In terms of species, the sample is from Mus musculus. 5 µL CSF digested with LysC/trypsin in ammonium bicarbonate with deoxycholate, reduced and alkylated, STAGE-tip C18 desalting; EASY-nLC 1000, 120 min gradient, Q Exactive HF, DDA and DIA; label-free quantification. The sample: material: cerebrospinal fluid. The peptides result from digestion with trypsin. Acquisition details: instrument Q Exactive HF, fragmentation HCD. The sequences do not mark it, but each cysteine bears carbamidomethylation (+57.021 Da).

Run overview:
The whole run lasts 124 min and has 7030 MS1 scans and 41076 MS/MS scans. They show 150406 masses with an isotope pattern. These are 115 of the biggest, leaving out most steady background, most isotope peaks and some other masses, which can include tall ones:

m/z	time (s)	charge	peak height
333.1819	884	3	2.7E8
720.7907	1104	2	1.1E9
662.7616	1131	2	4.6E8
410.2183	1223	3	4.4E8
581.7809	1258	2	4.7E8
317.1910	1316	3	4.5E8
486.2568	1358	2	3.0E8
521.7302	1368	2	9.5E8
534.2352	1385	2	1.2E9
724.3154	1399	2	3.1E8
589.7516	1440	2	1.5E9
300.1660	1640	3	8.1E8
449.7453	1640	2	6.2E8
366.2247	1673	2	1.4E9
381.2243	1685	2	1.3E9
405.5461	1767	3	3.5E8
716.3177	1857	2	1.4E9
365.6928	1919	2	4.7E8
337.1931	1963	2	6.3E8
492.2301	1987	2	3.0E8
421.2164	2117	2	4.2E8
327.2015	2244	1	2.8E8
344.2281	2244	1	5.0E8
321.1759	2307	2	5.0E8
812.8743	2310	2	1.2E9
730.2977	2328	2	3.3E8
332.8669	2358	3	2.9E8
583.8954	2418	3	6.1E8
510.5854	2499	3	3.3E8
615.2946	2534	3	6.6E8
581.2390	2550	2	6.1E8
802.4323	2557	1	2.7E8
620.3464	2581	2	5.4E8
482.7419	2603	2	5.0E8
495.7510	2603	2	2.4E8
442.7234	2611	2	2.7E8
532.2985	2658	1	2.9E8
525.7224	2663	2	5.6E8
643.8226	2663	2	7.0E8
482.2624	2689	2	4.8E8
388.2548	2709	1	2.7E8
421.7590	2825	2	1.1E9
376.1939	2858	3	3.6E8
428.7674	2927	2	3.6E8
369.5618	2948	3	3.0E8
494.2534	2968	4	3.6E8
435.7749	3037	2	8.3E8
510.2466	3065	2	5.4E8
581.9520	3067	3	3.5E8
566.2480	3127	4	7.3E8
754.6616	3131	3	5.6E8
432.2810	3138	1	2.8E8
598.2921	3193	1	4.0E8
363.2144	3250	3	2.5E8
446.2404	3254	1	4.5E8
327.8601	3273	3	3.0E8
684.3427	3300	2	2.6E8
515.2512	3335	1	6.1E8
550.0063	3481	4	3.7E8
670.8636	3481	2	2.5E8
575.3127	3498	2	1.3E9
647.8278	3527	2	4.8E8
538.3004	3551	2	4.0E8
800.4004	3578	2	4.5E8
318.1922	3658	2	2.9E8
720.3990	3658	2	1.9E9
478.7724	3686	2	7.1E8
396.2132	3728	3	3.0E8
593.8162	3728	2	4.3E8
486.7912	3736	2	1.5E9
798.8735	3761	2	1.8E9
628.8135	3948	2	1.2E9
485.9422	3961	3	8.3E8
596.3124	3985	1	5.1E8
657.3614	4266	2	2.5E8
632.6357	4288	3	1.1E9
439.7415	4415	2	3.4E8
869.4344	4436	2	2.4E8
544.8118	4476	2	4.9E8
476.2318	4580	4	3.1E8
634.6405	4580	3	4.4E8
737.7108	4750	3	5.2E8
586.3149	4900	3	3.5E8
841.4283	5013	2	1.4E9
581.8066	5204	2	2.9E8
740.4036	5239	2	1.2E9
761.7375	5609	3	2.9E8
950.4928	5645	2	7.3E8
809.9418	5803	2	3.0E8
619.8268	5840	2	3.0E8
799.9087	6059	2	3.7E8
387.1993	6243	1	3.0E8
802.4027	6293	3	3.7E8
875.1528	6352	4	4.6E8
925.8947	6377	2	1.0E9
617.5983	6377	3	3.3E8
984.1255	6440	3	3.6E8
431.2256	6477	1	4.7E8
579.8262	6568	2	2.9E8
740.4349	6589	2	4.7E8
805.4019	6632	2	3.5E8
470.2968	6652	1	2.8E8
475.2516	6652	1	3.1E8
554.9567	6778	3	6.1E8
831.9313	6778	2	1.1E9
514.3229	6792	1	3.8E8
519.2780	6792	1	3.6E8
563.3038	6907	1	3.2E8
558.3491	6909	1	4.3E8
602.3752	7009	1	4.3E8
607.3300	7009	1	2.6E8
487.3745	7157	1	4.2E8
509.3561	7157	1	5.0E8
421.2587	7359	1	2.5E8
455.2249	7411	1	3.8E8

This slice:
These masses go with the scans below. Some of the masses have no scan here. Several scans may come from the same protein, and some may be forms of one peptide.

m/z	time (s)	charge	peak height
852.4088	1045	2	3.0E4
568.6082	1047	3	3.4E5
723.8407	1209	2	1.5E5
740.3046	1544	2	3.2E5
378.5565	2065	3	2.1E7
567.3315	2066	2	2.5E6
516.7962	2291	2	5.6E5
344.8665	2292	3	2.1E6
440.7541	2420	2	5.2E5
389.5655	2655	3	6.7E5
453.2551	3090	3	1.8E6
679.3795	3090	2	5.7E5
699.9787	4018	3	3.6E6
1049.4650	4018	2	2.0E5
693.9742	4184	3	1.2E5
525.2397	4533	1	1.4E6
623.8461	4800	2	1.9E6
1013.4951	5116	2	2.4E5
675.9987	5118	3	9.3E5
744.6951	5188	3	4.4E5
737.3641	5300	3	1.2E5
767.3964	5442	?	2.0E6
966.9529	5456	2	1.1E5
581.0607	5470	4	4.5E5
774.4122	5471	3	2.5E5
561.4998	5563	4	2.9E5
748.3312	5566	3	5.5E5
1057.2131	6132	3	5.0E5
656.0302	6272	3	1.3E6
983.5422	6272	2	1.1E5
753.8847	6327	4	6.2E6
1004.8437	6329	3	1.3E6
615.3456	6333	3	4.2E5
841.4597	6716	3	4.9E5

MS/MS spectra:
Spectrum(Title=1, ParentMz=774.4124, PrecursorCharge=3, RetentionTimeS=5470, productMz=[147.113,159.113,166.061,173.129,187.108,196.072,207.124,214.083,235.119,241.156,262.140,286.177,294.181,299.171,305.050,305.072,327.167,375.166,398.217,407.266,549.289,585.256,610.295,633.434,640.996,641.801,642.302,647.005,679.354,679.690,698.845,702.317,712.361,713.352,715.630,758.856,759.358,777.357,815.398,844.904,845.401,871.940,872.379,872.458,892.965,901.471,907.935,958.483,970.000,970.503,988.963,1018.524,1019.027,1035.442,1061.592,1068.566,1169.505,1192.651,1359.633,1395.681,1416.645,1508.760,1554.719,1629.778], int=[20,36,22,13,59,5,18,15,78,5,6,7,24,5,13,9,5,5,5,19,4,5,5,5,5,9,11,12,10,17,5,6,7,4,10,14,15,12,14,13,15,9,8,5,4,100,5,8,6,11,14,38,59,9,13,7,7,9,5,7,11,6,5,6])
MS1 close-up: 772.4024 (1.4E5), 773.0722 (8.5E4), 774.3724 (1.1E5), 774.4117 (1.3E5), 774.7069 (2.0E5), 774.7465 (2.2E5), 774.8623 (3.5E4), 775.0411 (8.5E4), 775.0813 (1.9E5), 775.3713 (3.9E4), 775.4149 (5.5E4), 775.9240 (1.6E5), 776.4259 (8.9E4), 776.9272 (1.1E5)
Identified fragments: 147.113 y1 | 159.113 a2 | 187.108 b2 | 286.177 b3 | 294.181 y2 | 398.217 int PGSR | 407.266 y3 | 610.295 int PGSRPD | 633.434 y5 | 679.354 y18³⁺ | 679.690 y18³⁺ 13C | 844.904 b16²⁺ | 845.401 b16²⁺ 13C | 892.965 y16-NH3²⁺ | 901.471 y16²⁺ | 970.000 y17²⁺ | 970.503 y17²⁺ 13C | 1018.524 y18²⁺ | 1019.027 y18²⁺ 13C | 1192.651 y10
Leading candidate: SVVPHPGSRPDSLEDDLILFK
Estimated confidence: 90%

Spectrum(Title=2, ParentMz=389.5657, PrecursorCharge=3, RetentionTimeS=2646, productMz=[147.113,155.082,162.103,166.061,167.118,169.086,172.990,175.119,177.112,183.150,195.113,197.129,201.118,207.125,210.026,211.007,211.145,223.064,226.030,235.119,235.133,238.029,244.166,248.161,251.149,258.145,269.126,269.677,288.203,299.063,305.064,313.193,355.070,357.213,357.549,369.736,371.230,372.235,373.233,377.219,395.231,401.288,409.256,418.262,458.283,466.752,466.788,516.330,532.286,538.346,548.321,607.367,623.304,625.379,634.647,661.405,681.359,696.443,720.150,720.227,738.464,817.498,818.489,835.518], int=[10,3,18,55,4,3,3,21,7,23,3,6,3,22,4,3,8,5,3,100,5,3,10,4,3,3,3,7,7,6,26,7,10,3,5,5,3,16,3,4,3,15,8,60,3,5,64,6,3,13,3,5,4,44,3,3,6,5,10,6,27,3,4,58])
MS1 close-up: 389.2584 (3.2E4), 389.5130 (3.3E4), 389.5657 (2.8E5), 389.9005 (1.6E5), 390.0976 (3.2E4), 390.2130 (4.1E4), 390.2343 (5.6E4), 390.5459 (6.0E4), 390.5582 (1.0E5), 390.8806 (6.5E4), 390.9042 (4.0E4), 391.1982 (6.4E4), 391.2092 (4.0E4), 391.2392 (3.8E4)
Identified fragments: 167.118 int PP-CO | 175.119 y1 | 183.150 int PL-CO | 195.113 int PP | 207.125 a2 | 211.145 int PL | 235.119 b2 | 251.149 int HL | 269.677 y4²⁺ | 288.203 y2 | 313.193 y5²⁺ | 357.213 y9³⁺ | 369.736 y6²⁺ | 395.231 int PPLS | 401.288 y3 | 409.256 y7-H2O²⁺ | 418.262 y7²⁺ | 466.788 y8²⁺ | 532.286 int PPLSH | 538.346 y4 | 548.321 int PLSHL | 607.367 y5-H2O | 625.379 y5 | 661.405 int PLSHLL | 738.464 y6 | 817.498 y7-H2O | 818.489 y7-NH3 | 835.518 y7
Leading candidate: PHPPLSHLLR
Estimated confidence: 99%

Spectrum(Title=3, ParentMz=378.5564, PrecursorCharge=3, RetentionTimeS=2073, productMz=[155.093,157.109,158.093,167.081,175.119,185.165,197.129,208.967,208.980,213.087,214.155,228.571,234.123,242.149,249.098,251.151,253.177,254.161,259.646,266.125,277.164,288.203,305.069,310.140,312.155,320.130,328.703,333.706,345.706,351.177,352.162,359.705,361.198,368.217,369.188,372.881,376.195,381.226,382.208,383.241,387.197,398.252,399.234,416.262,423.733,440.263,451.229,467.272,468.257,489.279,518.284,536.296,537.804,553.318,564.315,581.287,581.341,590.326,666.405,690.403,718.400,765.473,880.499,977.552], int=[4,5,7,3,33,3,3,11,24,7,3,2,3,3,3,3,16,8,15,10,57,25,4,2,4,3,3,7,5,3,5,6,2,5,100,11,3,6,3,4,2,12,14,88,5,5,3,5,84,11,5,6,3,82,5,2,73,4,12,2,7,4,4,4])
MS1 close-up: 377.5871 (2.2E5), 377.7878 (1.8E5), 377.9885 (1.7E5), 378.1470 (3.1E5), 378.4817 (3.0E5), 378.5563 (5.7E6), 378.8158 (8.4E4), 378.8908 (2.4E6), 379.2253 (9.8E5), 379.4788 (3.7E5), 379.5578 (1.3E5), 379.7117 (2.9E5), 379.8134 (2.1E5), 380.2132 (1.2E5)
Identified fragments: 157.109 y1-H2O | 158.093 y1-NH3 | 175.119 y1 | 213.087 int PD | 214.155 int QL-CO | 242.149 int QL | 251.151 int LH | 254.161 b2 | 266.125 int HQ | 277.164 y4²⁺ | 288.203 y2 | 312.155 int PDV | 333.706 y5²⁺ | 351.177 b3-H2O | 352.162 b3-NH3 | 359.705 b6²⁺ | 369.188 b3 | 372.881 precursor-NH3³⁺ | 383.241 y6²⁺ | 398.252 y3-H2O | 399.234 y3-NH3 | 416.262 y3 | 423.733 b7²⁺ | 440.263 a4 | 451.229 b4-NH3 | 468.257 b4 | 489.279 y8²⁺ | 536.296 y4-NH3 | 553.318 y4 | 564.315 b5-NH3 | 581.341 b5 | 666.405 y5 | 690.403 a6 | 718.400 b6 | 765.473 y6 | 880.499 y7 | 977.552 y8
Leading candidate: RPDVLHQLR
Estimated confidence: 99%

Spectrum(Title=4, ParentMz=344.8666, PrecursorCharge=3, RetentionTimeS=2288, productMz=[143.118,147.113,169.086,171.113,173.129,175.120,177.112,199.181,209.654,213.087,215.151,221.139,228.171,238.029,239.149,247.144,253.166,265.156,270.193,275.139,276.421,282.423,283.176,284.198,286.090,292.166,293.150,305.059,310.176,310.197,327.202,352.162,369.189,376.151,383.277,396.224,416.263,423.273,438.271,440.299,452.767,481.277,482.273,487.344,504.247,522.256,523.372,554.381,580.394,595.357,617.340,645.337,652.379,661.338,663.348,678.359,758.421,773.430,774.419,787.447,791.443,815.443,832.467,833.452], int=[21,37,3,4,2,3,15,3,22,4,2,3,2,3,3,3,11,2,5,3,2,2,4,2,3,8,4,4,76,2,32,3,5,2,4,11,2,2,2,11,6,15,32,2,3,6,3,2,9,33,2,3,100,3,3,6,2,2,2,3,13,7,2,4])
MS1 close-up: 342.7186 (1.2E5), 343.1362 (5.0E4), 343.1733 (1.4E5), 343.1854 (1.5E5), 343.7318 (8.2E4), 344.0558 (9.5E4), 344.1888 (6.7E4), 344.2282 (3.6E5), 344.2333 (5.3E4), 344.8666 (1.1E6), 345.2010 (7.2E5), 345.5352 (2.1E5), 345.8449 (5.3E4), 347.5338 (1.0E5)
Identified fragments: 147.113 y1 | 284.198 int GLL | 292.166 y2-H2O | 293.150 y2-NH3 | 310.176 y2 | 369.189 int RPD | 376.151 int PDY | 383.277 int LLR | 396.224 y6²⁺ | 440.299 int GLLR | 452.767 y7²⁺ | 481.277 y8²⁺ | 482.273 int LRPD | 504.247 y4-H2O | 522.256 y4 | 678.359 y5 | 773.430 y6-H2O | 774.419 y6-NH3 | 791.443 y6
Leading candidate: AGLLRPDYK
Estimated confidence: 99%

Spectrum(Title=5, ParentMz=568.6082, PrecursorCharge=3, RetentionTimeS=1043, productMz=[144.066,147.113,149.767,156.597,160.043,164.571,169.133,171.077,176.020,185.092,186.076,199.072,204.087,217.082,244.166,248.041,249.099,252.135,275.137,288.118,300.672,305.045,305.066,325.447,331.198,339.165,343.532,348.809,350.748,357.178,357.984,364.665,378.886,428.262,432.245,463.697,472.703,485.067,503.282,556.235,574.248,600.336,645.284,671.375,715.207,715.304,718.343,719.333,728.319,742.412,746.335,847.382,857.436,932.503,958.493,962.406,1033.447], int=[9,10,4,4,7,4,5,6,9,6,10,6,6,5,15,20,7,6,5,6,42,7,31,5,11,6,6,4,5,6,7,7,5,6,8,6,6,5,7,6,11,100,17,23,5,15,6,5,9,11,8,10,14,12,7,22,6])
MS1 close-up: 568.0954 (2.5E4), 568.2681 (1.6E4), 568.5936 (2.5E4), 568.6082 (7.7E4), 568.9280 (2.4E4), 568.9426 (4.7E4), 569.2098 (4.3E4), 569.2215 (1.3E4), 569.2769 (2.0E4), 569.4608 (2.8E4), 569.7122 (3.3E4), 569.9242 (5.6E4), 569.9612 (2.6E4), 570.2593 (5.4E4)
Identified fragments: 147.113 y1 | 185.092 int SP | 199.072 int TD-H2O | 217.082 int TD | 244.166 y2 | 288.118 int TDA | 300.672 y6²⁺ | 331.198 y3 | 357.178 int PATS | 364.665 b8-H2O²⁺ | 432.245 y4 | 472.703 b10-H2O²⁺ | 503.282 y5 | 556.235 b6-H2O | 574.248 b6 | 600.336 y6 | 645.284 b7 | 671.375 y7 | 718.343 a8 | 728.319 b8-H2O | 742.412 y8 | 746.335 b8 | 847.382 b9 | 857.436 y9 | 958.493 y10 | 962.406 b10 | 1033.447 b11
Leading candidate: KEGDGSATTDAAPATSPK
Estimated confidence: 99%

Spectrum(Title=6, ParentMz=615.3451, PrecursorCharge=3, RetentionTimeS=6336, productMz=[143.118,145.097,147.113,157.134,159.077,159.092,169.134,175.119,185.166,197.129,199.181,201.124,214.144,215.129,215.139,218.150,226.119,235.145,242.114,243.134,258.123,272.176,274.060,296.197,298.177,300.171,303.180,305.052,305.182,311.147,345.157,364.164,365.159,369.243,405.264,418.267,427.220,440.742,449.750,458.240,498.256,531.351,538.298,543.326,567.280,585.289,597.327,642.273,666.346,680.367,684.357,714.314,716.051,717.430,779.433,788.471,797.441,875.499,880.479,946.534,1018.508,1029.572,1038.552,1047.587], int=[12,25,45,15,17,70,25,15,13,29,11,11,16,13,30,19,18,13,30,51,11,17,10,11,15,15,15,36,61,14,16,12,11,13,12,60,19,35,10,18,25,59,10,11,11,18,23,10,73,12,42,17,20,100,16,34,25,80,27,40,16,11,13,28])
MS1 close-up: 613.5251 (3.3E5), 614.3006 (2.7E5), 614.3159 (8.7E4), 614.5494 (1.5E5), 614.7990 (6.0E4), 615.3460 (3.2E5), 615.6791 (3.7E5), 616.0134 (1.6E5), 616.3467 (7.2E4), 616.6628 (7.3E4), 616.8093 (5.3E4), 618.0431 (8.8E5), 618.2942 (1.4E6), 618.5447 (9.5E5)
Identified fragments: 147.113 y1 | 159.077 int AS | 159.092 imm W | 169.134 a2 | 197.129 b2 | 201.124 y2-NH3 | 215.139 int IT | 218.150 y2 | 258.123 int AW | 272.176 int WI-CO | 296.197 b3 | 298.177 int PVT | 300.171 int WI | 305.182 y3 | 345.157 int SAW | 418.267 y4 | 427.220 int PVTE | 458.240 int SAWI | 498.256 int PVTEA | 531.351 y5 | 585.289 int PVTEAS | 597.327 b6 | 666.346 b7-H2O | 684.357 b7 | 717.430 y6 | 779.433 b8-H2O | 788.471 y7 | 797.441 b8 | 875.499 y8 | 880.479 b9-H2O | 946.534 y9 | 1029.572 y10-H2O | 1038.552 b11-H2O | 1047.587 y10
Leading candidate: VPVTEASITASAWILSAK
Estimated confidence: 99%

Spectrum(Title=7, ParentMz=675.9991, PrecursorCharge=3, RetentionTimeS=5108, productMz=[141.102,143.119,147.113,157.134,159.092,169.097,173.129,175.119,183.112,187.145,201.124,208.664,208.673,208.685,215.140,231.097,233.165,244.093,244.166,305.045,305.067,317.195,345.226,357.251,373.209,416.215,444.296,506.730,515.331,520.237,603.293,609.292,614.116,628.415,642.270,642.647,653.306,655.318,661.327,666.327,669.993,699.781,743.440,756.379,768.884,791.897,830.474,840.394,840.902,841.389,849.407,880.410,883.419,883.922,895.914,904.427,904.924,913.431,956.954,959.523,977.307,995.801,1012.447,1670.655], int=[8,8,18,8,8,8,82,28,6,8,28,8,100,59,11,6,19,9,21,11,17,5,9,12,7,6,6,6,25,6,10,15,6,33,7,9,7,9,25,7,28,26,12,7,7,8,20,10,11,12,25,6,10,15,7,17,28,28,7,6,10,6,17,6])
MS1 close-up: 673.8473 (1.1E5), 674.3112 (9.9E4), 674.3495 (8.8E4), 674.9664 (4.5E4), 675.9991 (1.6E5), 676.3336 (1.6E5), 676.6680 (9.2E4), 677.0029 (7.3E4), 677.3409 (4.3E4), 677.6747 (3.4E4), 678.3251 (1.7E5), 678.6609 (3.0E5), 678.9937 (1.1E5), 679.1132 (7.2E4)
Identified fragments: 173.129 a2 | 175.119 y1 | 183.112 b2-H2O | 201.124 b2 | 244.093 int QD | 345.226 y3 | 444.296 y4 | 515.331 y5 | 609.292 y17³⁺ | 628.415 y6 | 669.993 precursor-H2O³⁺ | 743.440 y7 | 756.379 y14²⁺ | 791.897 y15²⁺ | 830.474 y8 | 840.394 y16-H2O²⁺ | 840.902 y16-NH3²⁺ | 849.407 y16²⁺ | 904.427 y17-H2O²⁺ | 904.924 y17-NH3²⁺ | 913.431 y17²⁺
Leading candidate: TVQDALSSVQESDIAVVAR, carrying a calcium ion in place of two protons (+37.947 Da) at an undetermined site
Estimated confidence: 90%

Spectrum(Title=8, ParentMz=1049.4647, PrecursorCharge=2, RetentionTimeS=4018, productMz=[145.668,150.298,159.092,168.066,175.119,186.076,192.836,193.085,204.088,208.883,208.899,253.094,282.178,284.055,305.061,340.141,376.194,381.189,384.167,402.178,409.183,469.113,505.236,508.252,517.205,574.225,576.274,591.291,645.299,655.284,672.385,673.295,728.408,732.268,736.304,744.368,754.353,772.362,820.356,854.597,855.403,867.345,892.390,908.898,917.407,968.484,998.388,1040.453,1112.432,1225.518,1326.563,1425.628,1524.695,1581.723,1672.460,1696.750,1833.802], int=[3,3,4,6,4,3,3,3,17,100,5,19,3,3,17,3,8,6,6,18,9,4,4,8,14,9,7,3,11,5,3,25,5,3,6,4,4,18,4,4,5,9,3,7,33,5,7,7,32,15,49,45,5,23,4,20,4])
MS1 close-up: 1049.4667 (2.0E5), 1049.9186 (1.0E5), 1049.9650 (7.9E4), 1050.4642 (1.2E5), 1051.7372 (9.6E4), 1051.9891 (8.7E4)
Identified fragments: 175.119 y1 | 253.094 int HD | 376.194 y3 | 384.167 b3-H2O | 402.178 b3 | 409.183 int HDGV | 505.236 y4 | 517.205 b4 | 574.225 b5 | 576.274 y5 | 645.299 a6 | 655.284 b6-H2O | 673.295 b6 | 736.304 y6 | 744.368 a7 | 754.353 b7-H2O | 772.362 b7 | 855.403 b8-H2O | 867.345 y7 | 908.898 y16-NH3²⁺ | 917.407 y16²⁺ | 968.484 b9-H2O | 998.388 y8 | 1040.453 precursor-H2O²⁺ | 1112.432 y9 | 1225.518 y10 | 1326.563 y11 | 1425.628 y12 | 1524.695 y13 | 1581.723 y14 | 1696.750 y15 | 1833.802 y16
Leading candidate: TYHDGVVTINMMCAESNR
Estimated confidence: 99%

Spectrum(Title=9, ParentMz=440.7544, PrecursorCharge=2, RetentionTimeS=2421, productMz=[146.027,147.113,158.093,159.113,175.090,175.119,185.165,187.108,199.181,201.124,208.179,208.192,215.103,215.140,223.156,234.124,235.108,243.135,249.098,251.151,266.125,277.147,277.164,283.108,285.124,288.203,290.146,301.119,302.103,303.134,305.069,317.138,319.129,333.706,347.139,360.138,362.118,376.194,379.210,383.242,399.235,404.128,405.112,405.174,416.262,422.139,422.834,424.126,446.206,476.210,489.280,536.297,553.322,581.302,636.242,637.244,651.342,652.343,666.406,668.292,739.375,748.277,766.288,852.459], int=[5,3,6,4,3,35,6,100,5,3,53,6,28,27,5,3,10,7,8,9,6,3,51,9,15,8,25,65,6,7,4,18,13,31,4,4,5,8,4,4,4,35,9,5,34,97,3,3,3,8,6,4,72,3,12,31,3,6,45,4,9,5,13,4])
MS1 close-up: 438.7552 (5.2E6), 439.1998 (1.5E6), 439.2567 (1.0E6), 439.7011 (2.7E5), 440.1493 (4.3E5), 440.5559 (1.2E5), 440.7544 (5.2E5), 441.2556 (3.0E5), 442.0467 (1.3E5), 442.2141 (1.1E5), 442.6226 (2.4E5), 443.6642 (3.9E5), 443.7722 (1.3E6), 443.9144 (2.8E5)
Relative to scan 3, this peptide measures about 253.15 Da lighter. The peaks in common include that scan's y1, y2, y3, y4, y4²⁺, y5, y5²⁺ and y6²⁺. Shifted by that mass: that scan's b4 to 215.103 (b2 here).
Identified fragments: 158.093 y1-NH3 | 175.119 y1 | 187.108 a2 | 215.103 b2 | 223.156 int LH-CO | 251.151 int LH | 266.125 int HQ | 277.164 y4²⁺ | 288.203 y2 | 333.706 y5²⁺ | 379.210 int LHQ | 383.242 y6²⁺ | 399.235 y3-NH3 | 416.262 y3 | 536.297 y4-NH3 | 553.322 y4 | 666.406 y5
Leading candidate: DVLHQLR
Estimated confidence: 99%

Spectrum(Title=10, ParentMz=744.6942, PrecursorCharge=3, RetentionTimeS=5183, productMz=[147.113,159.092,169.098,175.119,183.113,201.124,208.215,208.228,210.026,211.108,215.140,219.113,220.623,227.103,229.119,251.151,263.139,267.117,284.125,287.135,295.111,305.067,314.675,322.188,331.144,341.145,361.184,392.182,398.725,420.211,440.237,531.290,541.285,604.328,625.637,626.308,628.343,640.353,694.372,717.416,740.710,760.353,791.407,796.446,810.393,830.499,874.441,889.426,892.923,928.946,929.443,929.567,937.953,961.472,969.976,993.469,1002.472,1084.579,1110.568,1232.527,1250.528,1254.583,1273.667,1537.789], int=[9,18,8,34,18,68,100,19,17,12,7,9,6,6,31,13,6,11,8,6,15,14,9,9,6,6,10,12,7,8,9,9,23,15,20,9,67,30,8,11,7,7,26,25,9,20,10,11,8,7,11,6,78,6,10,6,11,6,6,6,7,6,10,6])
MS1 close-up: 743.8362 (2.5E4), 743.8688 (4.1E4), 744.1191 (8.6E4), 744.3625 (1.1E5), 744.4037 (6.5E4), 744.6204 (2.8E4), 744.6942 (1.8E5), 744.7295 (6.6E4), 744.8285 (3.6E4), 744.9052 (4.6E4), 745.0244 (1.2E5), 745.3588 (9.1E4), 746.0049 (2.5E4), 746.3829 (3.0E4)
Identified fragments: 159.092 imm W | 175.119 y1 | 201.124 a2 | 211.108 b2-H2O | 215.140 int TL | 220.623 y4²⁺ | 227.103 int EP | 229.119 b2 | 284.125 int EPG | 398.725 y8²⁺ | 440.237 y4 | 541.285 y5 | 625.637 y18³⁺ | 640.353 y6 | 796.446 y8 | 810.393 y15²⁺ | 889.426 y17²⁺ | 928.946 y18-H2O²⁺ | 929.443 y18-NH3²⁺ | 937.953 y18²⁺ | 993.469 y19-H2O²⁺ | 1002.472 y19²⁺ | 1232.527 b12-H2O | 1250.528 b12
Leading candidate: EVEPGTLCDVAGWGVVTHAGR + a sodium ion in place of a proton (+21.982 Da) (site open)
Estimated confidence: 90%

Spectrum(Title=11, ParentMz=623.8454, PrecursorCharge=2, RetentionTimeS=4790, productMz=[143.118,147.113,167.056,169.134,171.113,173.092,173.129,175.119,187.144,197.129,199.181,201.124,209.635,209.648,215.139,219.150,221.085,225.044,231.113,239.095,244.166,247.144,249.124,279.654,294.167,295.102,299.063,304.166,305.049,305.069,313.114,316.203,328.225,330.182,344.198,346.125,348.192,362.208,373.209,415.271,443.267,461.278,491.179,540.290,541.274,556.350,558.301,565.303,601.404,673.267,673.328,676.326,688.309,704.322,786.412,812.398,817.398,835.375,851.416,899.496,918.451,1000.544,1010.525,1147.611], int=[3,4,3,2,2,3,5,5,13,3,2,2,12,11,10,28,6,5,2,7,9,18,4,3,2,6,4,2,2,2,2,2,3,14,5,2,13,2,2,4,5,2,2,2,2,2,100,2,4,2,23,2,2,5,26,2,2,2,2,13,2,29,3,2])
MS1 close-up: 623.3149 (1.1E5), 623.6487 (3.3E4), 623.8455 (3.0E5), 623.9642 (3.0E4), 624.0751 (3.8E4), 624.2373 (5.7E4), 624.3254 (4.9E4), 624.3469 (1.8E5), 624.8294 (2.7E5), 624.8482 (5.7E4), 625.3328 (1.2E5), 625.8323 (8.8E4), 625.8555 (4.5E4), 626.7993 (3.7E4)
Identified fragments: 175.119 y1 | 187.144 int TL-CO | 197.129 int TL-H2O | 215.139 int TL | 219.150 a2 | 231.113 int FT-H2O | 247.144 b2 | 249.124 int FT | 279.654 y5²⁺ | 328.225 int TLL | 330.182 b3-H2O | 344.198 int FTL-H2O | 348.192 b3 | 362.208 int FTL | 443.267 b4-H2O | 461.278 b4 | 540.290 y5-H2O | 541.274 y5-NH3 | 556.350 b5-H2O | 558.301 y5 | 565.303 y10-H2O²⁺ | 673.328 y6 | 786.412 y7 | 899.496 y8 | 1000.544 y9 | 1147.611 y10
Leading candidate: VFTLLDPQASR
Estimated confidence: 99%

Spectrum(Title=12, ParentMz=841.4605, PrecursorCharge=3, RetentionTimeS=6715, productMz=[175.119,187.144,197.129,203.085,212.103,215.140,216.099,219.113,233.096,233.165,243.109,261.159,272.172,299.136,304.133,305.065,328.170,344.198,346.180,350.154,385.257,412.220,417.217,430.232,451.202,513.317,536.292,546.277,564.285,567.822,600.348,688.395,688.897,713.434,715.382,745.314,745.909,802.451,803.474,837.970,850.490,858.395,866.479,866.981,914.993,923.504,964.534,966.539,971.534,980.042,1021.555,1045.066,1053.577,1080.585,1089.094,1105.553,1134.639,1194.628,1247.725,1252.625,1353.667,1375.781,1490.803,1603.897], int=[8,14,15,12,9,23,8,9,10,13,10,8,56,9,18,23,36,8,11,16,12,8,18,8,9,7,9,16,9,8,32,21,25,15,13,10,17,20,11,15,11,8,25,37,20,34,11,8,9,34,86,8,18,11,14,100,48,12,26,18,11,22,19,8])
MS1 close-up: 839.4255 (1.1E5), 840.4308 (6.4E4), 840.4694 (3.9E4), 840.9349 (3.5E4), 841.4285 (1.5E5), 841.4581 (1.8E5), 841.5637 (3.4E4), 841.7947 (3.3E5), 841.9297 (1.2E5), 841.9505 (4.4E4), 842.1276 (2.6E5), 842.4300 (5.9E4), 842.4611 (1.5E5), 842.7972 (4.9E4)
Identified fragments: 175.119 y1 | 187.144 a2 | 197.129 b2-H2O | 203.085 int MA | 215.140 b2 | 216.099 int SQ | 219.113 int AF | 233.096 int TM | 233.165 int FL-CO | 243.109 int NGA | 261.159 int FL | 272.172 y2 | 304.133 int TMA | 328.170 b3-H2O | 346.180 b3 | 350.154 int MAF | 385.257 y3 | 417.217 b4 | 451.202 int TMAF | 513.317 y4 | 536.292 a5 | 546.277 b5-H2O | 564.285 b5 | 567.822 y10²⁺ | 600.348 y5 | 688.395 y13²⁺ | 688.897 y13²⁺ 13C | 713.434 y6 | 745.909 y14²⁺ | 802.451 y15²⁺ | 837.970 y16²⁺ | 850.490 y7 | 866.479 y17²⁺ | 866.981 y17²⁺ 13C | 914.993 y18-NH3²⁺ | 923.504 y18²⁺ | 964.534 y8 | 971.534 y19-NH3²⁺ | 980.042 y19²⁺ | 1021.555 y9 | 1045.066 y20-NH3²⁺ | 1053.577 y20²⁺ | 1080.585 y21-NH3²⁺ | 1089.094 y21²⁺ | 1134.639 y10 | 1247.725 y11 | 1375.781 y13 | 1490.803 y14 | 1603.897 y15
Leading candidate: LTMAFLNGALDGALLGNHLSQIPR
Estimated confidence: 99%

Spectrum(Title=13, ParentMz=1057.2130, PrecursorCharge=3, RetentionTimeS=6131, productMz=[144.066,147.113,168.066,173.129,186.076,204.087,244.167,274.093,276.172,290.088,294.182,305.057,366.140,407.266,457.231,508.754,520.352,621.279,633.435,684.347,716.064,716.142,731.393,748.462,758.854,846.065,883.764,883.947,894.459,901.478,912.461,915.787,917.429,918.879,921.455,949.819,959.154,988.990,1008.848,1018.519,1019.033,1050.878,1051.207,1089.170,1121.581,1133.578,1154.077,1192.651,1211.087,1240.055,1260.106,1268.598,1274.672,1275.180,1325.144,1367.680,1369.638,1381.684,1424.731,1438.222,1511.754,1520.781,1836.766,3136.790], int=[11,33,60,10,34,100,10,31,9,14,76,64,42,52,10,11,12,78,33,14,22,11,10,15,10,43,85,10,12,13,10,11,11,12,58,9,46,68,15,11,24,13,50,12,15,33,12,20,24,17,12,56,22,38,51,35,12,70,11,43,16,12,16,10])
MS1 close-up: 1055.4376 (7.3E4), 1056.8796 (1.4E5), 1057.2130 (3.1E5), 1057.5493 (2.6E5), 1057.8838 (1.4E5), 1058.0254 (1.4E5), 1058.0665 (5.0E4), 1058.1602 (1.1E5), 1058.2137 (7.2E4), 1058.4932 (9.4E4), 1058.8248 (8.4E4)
Identified fragments: 147.113 y1 | 276.172 y2-H2O | 294.182 y2 | 407.266 y3 | 457.231 int DDLI | 508.754 b8-H2O²⁺ | 520.352 y4 | 621.279 b4 | 633.435 y5 | 684.347 b11²⁺ | 748.462 y6 | 901.478 y16²⁺ | 917.429 b7-H2O | 988.990 b17²⁺ | 1018.519 y18²⁺ | 1050.878 precursor-H2O³⁺ | 1051.207 precursor-NH3³⁺ | 1133.578 b9 | 1192.651 y10 | 1211.087 b21²⁺ | 1268.598 b22²⁺ | 1274.672 y23²⁺ | 1275.180 y23²⁺ 13C | 1325.144 b23²⁺ | 1367.680 b11 | 1381.684 b24²⁺ | 1438.222 b25²⁺ | 1511.754 b26²⁺
Leading candidate: RWYDVQSVVPHPGSRPDSLEDDLILFK at M+1
Estimated confidence: 90%

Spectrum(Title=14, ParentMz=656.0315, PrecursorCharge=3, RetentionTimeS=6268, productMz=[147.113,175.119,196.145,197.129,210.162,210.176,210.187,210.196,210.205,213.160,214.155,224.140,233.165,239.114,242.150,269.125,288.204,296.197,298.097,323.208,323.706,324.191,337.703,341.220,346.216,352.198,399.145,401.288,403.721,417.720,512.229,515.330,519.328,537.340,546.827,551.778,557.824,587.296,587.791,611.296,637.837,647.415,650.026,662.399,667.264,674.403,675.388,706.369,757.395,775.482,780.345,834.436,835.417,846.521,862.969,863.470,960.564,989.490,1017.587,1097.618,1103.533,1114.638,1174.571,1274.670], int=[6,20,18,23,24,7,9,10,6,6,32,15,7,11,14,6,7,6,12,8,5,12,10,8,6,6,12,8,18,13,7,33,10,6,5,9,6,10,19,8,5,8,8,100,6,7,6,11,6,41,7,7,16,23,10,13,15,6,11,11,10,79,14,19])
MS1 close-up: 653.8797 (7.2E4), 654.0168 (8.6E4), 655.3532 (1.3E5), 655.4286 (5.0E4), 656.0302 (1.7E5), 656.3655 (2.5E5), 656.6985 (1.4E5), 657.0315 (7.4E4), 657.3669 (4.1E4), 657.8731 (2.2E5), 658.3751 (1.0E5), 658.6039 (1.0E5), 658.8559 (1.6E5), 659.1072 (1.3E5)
Identified fragments: 175.119 y1 | 213.160 int LV | 214.155 a2 | 224.140 b2-H2O | 239.114 int TH | 242.150 b2 | 269.125 int PGN | 288.204 y2 | 298.097 int HC | 323.208 b3-H2O | 324.191 b3-NH3 | 337.703 b6-H2O²⁺ | 341.220 b3 | 352.198 int LTH | 399.145 int THC | 401.288 y3 | 417.720 b7-H2O²⁺ | 512.229 int LTHC | 515.330 y4 | 537.340 b5-H2O | 551.778 b10-H2O²⁺ | 557.824 y10²⁺ | 587.296 b11-H2O²⁺ | 587.791 b11-NH3²⁺ | 637.837 y11²⁺ | 650.026 precursor-H2O³⁺ | 662.399 y5 | 674.403 b6-H2O | 675.388 b6-NH3 | 706.369 y12²⁺ | 775.482 y6 | 834.436 b7-H2O | 835.417 b7-NH3 | 846.521 y7 | 862.969 y15²⁺ | 863.470 y15²⁺ 13C | 960.564 y8 | 989.490 b9-NH3 | 1017.587 y9 | 1097.618 y10-NH3 | 1103.533 b10-NH3 | 1114.638 y10 | 1174.571 b11-NH3 | 1274.670 y11
Leading candidate: QLVLTHCPGNALFNLLR
Estimated confidence: 99%

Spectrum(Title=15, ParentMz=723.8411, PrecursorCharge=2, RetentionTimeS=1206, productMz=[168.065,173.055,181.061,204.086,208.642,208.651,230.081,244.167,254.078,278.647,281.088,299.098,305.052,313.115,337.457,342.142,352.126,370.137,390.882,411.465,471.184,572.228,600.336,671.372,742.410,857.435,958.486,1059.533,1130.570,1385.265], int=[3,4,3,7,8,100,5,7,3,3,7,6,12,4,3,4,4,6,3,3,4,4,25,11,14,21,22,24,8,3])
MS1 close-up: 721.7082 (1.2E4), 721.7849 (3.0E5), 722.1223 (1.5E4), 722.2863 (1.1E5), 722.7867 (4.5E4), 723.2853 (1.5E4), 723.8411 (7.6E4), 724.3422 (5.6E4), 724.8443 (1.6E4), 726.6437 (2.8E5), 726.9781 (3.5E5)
Relative to scan 5, this peptide measures about 257.14 Da lighter. Shared peaks include that scan's y2, y6, y7, y8, y9 and y10.
Identified fragments: 173.055 b2 | 230.081 b3 | 244.167 y2 | 299.098 b4-H2O | 370.137 b5-H2O | 471.184 b6-H2O | 572.228 b7-H2O | 600.336 y6 | 671.372 y7 | 742.410 y8 | 857.435 y9 | 958.486 y10 | 1059.533 y11 | 1130.570 y12
Leading candidate: GDGSATTDAAPATSPK
Estimated confidence: 99%

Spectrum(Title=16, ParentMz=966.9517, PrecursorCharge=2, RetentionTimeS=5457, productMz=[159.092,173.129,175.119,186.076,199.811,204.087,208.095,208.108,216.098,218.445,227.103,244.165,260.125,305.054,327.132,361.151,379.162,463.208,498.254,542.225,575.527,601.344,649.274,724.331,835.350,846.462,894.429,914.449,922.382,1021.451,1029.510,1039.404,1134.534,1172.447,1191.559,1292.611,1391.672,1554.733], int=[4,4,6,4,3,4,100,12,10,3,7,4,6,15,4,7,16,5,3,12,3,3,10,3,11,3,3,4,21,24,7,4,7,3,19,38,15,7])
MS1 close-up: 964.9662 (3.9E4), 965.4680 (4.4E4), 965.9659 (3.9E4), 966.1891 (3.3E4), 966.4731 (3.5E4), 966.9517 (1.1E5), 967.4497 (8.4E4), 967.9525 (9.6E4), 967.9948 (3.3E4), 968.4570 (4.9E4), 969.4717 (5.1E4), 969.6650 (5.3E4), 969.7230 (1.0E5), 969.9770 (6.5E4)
Identified fragments: 159.092 imm W | 175.119 y1 | 216.098 b2 | 327.132 int YY | 361.151 b3-H2O | 379.162 b3 | 463.208 y4 | 542.225 b4 | 649.274 y6 | 724.331 b6-H2O | 835.350 y7 | 894.429 b8-H2O | 922.382 y8 | 1021.451 y9 | 1134.534 y10 | 1191.559 y11 | 1292.611 y12 | 1391.672 y13 | 1554.733 y14
Leading candidate: NTYYVTGIVSWGEGCAR
Estimated confidence: 99%

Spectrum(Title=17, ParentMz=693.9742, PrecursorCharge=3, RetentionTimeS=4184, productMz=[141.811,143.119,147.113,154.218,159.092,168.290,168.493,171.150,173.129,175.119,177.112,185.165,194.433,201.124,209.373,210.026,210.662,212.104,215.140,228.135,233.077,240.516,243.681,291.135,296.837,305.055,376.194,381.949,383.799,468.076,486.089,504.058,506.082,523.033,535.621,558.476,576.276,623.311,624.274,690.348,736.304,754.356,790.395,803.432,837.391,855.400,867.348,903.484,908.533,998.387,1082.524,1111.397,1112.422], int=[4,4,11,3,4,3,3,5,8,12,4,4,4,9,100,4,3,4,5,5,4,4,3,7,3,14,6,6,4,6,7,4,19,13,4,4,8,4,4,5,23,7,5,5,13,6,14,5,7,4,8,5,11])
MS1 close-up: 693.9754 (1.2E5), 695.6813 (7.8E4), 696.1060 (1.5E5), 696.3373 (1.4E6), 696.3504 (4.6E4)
Relative to scan 8, this peptide measures about 18.01 Da lighter. Recurring here: that scan's y1, y3, y5, y6, y7, y8 and y9. Shifted by that mass: scan 8's b7 to 754.356.
Identified fragments: 175.119 y1 | 376.194 y3 | 576.276 y5 | 736.304 y6 | 754.356 b7 | 837.391 b8-H2O | 855.400 b8 | 867.348 y7 | 998.387 y8 | 1082.524 b10 | 1112.422 y9
Leading candidate: TYHD(-18.01)GVVTINMMCAESNR
Estimated confidence: 60%
Other possibilities: T(-18.01)YHDGVVTINMMCAESNR - 25%; another sequence or form - 15%
Positional isomers that this scan does not fully resolve.

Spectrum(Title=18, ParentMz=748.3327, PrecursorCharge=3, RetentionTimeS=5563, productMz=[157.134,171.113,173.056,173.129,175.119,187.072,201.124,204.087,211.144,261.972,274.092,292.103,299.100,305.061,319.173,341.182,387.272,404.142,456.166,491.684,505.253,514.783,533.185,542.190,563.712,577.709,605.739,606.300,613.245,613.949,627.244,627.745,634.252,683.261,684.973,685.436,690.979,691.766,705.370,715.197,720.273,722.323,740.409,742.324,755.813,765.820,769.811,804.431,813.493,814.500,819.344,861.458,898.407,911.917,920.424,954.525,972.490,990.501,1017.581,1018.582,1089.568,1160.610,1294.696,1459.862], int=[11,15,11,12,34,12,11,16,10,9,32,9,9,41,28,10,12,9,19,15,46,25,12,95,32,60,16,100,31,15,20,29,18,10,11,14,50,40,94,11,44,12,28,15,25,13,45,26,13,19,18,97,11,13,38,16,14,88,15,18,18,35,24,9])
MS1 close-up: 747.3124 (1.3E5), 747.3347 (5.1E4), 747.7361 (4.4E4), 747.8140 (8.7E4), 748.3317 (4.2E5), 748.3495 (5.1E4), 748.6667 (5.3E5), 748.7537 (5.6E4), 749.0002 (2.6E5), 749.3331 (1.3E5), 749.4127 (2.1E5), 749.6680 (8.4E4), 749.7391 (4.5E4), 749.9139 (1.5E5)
Identified fragments: 171.113 int AV | 173.056 b2 | 173.129 int VT-CO | 175.119 y1 | 187.072 int EG | 201.124 int VT | 211.144 int PL | 299.100 b4-H2O | 319.173 y3 | 404.142 b5 | 505.253 y4 | 606.300 y5 | 690.979 y20³⁺ | 705.370 y6 | 742.324 precursor-H2O³⁺ | 765.820 y14²⁺ | 804.431 y7 | 861.458 y8 | 911.917 y17-NH3²⁺ | 920.424 y17²⁺ | 972.490 y9-H2O | 990.501 y9 | 1089.568 y10 | 1160.610 y11
Leading candidate: GDSGSPLVCGDAVEGVVTWGSR plus a potassium ion in place of a proton (+37.956 Da), site not determined
Estimated confidence: 90%

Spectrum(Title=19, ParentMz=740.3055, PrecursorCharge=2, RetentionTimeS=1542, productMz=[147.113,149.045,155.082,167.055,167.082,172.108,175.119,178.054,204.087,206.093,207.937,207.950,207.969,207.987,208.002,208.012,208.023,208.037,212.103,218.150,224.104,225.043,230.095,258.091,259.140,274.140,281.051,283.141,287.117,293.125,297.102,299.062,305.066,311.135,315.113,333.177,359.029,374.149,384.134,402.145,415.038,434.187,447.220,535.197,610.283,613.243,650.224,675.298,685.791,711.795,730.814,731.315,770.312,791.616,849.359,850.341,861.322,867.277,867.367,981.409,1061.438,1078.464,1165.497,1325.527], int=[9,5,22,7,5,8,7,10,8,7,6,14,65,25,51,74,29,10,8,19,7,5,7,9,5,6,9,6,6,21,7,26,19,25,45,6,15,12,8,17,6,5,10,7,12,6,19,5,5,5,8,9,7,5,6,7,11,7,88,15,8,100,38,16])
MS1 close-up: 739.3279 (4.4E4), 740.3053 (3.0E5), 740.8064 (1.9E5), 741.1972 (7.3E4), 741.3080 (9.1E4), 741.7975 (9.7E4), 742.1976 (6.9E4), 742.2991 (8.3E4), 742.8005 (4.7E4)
Identified fragments: 147.113 y1 | 155.082 b2 | 212.103 int PN | 218.150 y2 | 230.095 int PC-CO | 258.091 int PC | 287.117 a3 | 297.102 b3-H2O | 315.113 b3 | 333.177 y3 | 374.149 a4 | 384.134 b4-H2O | 402.145 b4 | 434.187 y7²⁺ | 447.220 y4 | 535.197 int NPCY | 610.283 y5 | 613.243 b6 | 650.224 int PCYND | 711.795 y12²⁺ | 770.312 y6 | 849.359 y7-H2O | 850.341 y7-NH3 | 867.367 y7 | 981.409 y8 | 1061.438 y9-NH3 | 1078.464 y9 | 1165.497 y10 | 1325.527 y11
Leading candidate: GPCSPNPCYNDAK
Estimated confidence: 99%

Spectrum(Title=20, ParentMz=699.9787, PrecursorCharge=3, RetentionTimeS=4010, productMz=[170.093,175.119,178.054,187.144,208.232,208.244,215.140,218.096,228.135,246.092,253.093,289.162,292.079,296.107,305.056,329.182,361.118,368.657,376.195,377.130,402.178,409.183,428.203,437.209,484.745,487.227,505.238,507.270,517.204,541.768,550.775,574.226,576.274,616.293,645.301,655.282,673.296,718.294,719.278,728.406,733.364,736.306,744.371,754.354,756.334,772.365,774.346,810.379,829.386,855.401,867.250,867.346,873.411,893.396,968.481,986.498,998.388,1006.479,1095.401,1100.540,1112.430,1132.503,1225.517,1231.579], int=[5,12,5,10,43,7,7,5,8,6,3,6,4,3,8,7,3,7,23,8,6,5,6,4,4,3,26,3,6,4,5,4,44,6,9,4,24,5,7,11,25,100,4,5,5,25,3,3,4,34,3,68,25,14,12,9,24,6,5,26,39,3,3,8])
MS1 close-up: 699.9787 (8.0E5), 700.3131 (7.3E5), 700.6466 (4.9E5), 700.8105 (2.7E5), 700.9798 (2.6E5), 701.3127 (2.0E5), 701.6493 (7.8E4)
Same neutral mass as scan 8, at another charge and at about the same time. Shared peaks include that scan's y3, y4, y5, y6, y7, y8, y9 and y10.
Identified fragments: 175.119 y1 | 187.144 int TI-CO | 215.140 int TI | 218.096 int NM-CO | 228.135 int IN | 246.092 int NM | 253.093 int HD | 289.162 y2 | 292.079 int MC | 329.182 int TIN | 361.118 int CAE | 368.657 y6²⁺ | 376.195 y3 | 377.130 int NMM | 402.178 b3 | 409.183 int HDGV | 428.203 b8-H2O²⁺ | 437.209 b8²⁺ | 484.745 b9-H2O²⁺ | 487.227 y4-H2O | 505.238 y4 | 517.204 b4 | 541.768 b10-H2O²⁺ | 550.775 b10²⁺ | 574.226 b5 | 576.274 y5 | 616.293 b11²⁺ | 645.301 a6 | 655.282 b6-H2O | 673.296 b6 | 718.294 y6-H2O | 719.278 y6-NH3 | 736.306 y6 | 744.371 a7 | 754.354 b7-H2O | 772.365 b7 | 855.401 b8-H2O | 867.346 y7 | 873.411 b8 | 968.481 b9-H2O | 986.498 b9 | 998.388 y8 | 1095.401 y9-NH3 | 1100.540 b10 | 1112.430 y9 | 1225.517 y10 | 1231.579 b11
Leading candidate: TYHDGVVTINMMCAESNR
Estimated confidence: 99%

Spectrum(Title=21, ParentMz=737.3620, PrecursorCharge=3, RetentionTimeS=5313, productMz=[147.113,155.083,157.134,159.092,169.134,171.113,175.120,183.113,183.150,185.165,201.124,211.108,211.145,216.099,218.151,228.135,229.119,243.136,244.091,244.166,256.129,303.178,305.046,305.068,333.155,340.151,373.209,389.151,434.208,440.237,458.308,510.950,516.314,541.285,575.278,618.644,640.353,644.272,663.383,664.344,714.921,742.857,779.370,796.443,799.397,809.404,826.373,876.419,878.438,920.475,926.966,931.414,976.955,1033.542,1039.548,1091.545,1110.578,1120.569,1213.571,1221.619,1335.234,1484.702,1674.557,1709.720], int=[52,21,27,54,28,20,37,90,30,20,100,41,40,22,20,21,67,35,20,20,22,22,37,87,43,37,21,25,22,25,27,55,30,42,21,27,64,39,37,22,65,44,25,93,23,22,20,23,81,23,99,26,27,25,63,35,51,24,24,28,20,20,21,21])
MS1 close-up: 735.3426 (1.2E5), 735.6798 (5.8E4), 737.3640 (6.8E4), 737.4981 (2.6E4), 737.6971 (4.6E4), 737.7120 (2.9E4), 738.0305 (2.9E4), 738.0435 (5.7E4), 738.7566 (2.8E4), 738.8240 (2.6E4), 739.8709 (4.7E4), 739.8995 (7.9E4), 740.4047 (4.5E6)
Compared with scan 10, the neutral mass is about 22.00 Da lighter. The peaks in common include that scan's b2, y1, y4, y5, y6 and y8. Moved by the same mass, divided by the ion's charge: that scan's y15²⁺ to 799.397, y17²⁺ to 878.438, y18²⁺ to 926.966.
Identified fragments: 155.083 int PG | 159.092 imm W | 171.113 int VA | 175.120 y1 | 201.124 a2 | 211.108 b2-H2O | 228.135 int VAG | 229.119 b2 | 256.129 int PGT | 303.178 y3 | 340.151 b3-H2O | 389.151 int LCD | 440.237 y4 | 541.285 y5 | 640.353 y6 | 644.272 int PGTLCD | 742.857 y14²⁺ | 796.443 y8 | 799.397 y15²⁺ | 878.438 y17²⁺ | 926.966 y18²⁺ | 1039.548 y10 | 1110.578 y11 | 1484.702 y14
Leading candidate: EVEPGTLCDVAGWGVVTHAGR
Estimated confidence: 99%

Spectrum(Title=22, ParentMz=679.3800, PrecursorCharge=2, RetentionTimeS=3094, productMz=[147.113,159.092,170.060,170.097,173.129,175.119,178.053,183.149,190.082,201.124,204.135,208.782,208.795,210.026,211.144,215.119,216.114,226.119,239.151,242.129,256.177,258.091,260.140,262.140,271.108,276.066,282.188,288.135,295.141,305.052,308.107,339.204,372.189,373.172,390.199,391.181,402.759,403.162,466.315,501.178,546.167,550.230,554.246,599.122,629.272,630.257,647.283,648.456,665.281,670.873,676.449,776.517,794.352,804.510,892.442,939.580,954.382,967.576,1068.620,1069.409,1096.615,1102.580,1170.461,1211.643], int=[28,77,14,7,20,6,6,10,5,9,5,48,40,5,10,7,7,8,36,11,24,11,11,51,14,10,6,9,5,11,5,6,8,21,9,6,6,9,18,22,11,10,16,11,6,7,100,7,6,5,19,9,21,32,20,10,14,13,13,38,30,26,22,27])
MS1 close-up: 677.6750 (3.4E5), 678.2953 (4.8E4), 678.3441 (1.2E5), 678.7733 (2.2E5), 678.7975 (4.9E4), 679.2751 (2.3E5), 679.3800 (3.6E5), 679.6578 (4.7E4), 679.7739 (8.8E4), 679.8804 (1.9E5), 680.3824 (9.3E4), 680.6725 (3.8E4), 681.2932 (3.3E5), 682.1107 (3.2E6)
Identified fragments: 147.113 y1 | 239.151 b2-NH3 | 256.177 b2 | 262.140 y2 | 282.188 b5²⁺ | 339.204 int PLQ | 373.172 y3-H2O | 391.181 y3 | 402.759 b7²⁺ | 466.315 b4 | 554.246 y4 | 648.456 a6 | 665.281 y5-NH3 | 676.449 b6 | 776.517 a7 | 804.510 b7 | 892.442 y7 | 939.580 a8 | 967.576 b8 | 1068.620 a9 | 1096.615 b9 | 1102.580 y9 | 1211.643 b10
Leading candidate: VRPLPLQYEDK
Estimated confidence: 99%

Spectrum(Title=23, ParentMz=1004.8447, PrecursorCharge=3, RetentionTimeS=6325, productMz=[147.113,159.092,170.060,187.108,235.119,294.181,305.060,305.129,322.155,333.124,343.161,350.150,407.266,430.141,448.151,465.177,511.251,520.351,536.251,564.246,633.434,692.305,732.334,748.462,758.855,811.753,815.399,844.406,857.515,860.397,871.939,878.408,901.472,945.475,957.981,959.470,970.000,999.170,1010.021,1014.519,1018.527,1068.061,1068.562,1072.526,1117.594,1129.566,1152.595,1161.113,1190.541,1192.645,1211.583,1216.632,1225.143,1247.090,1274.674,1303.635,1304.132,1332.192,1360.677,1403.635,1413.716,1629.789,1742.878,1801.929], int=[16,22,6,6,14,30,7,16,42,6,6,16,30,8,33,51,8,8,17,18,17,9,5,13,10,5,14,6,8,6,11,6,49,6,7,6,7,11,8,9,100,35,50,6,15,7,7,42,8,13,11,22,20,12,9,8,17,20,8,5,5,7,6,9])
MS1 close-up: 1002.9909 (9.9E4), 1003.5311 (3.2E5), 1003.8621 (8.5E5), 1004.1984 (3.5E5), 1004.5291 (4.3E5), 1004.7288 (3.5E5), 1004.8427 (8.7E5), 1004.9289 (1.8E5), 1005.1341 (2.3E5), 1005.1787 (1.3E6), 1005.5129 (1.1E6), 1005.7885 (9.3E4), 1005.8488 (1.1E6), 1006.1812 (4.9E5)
Compared with scan 1, the neutral mass is about 691.30 Da heavier. Shared peaks include that scan's y1, y2, y3, y5, y10, y16²⁺, y17²⁺ and y18²⁺. Shifted by that mass, divided by the ion's charge: that scan's b2 to 878.408 (b7 here), b16²⁺ to 1190.541 (b21²⁺ here).
Identified fragments: 147.113 y1 | 159.092 imm W | 187.108 int SV | 235.119 int PH | 294.181 y2 | 322.155 a2 | 343.161 int DVQ | 350.150 b2 | 407.266 y3 | 465.177 b3 | 520.351 y4 | 536.251 a4 | 564.246 b4 | 633.434 y5 | 692.305 b5 | 748.462 y6 | 860.397 b7-H2O | 878.408 b7 | 901.472 y16²⁺ | 959.470 b8-H2O | 970.000 y17²⁺ | 999.170 precursor-NH3³⁺ | 1010.021 y18-NH3²⁺ | 1018.527 y18²⁺ | 1068.061 y19²⁺ | 1068.562 y19²⁺ 13C | 1117.594 y20²⁺ | 1152.595 y21-NH3²⁺ | 1161.113 y21²⁺ | 1190.541 b21²⁺ | 1192.645 y10 | 1211.583 b10 | 1216.632 y22-NH3²⁺ | 1225.143 y22²⁺ | 1247.090 b22²⁺ | 1274.674 y23²⁺ | 1303.635 b23²⁺ | 1304.132 b23²⁺ 13C | 1332.192 y24²⁺ | 1413.716 y25²⁺ | 1801.929 y16
Leading candidate: WYDVQSVVPHPGSRPDSLEDDLILFK
Estimated confidence: 99%

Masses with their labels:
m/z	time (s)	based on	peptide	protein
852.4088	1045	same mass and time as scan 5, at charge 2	KEGDGSATTDAAPATSPK	Gap43
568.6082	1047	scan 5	KEGDGSATTDAAPATSPK	Gap43
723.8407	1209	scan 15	GDGSATTDAAPATSPK	Gap43
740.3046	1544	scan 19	GPCSPNPCYNDAK	Mfge8
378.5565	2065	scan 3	RPDVLHQLR	Cfd
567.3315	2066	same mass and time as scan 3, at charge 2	RPDVLHQLR	Cfd
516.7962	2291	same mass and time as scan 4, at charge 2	AGLLRPDYK	Pglyrp2
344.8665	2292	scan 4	AGLLRPDYK	Pglyrp2
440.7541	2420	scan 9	DVLHQLR	Cfd
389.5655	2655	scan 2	PHPPLSHLLR	Pglyrp2
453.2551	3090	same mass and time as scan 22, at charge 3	VRPLPLQYEDK	Cfd
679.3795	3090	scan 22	VRPLPLQYEDK	Cfd
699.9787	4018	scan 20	TYHDGVVTINMMCAESNR	Cfd
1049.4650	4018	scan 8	TYHDGVVTINMMCAESNR	Cfd
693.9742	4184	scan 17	TYHD(-18.01)GVVTINMMCAESNR (site uncertain)	Cfd
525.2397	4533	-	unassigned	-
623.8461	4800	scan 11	VFTLLDPQASR	Pglyrp2
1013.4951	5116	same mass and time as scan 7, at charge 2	TVQDALSSVQESDIAVVAR, carrying a calcium ion in place of two protons (+37.947 Da) at an undetermined site	Apoc3
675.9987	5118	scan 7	TVQDALSSVQESDIAVVAR with a calcium ion in place of two protons (+37.947 Da) (unlocalised)	Apoc3
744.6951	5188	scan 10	EVEPGTLCDVAGWGVVTHAGR + a sodium ion in place of a proton (+21.982 Da) (site open)	Cfd
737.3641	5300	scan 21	EVEPGTLCDVAGWGVVTHAGR	Cfd
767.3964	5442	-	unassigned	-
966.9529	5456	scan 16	NTYYVTGIVSWGEGCAR	F10
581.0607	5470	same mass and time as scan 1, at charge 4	SVVPHPGSRPDSLEDDLILFK	Cfd
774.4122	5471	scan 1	SVVPHPGSRPDSLEDDLILFK	Cfd
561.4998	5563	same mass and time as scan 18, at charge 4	GDSGSPLVCGDAVEGVVTWGSR + a potassium ion in place of a proton (+37.956 Da) (site open)	Cfd
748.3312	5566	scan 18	GDSGSPLVCGDAVEGVVTWGSR, carrying a potassium ion in place of a proton (+37.956 Da) at an undetermined site	Cfd
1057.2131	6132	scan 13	RWYDVQSVVPHPGSRPDSLEDDLILFK at M+1	Cfd
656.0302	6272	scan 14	QLVLTHCPGNALFNLLR	Pglyrp2
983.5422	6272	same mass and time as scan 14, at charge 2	QLVLTHCPGNALFNLLR	Pglyrp2
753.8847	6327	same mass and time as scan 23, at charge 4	WYDVQSVVPHPGSRPDSLEDDLILFK	Cfd
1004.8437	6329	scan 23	WYDVQSVVPHPGSRPDSLEDDLILFK	Cfd
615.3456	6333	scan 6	VPVTEASITASAWILSAK	Pglyrp2
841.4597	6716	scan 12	LTMAFLNGALDGALLGNHLSQIPR	Pglyrp2

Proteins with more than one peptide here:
- Scans 1, 3, 8, 9, 10, 13, 17, 18, 20, 21, 22 and 23: 9 peptides of Complement factor D (Cfd, P03953). These scans cover residues 94-120, 131-171, 184-201 and 207-228 of its 259 residues.
- Scans 2, 4, 6, 11, 12 and 14: 6 peptides of N-acetylmuramoyl-L-alanine amidase (Pglyrp2, Q8VCS0). These scans cover residues 43-60, 237-281, 490-498 and 504-520 of its 530 residues.
- Scans 5 and 15: 2 peptides of Neuromodulin (Gap43, P06837). These scans cover residues 81-98 of its 227 residues.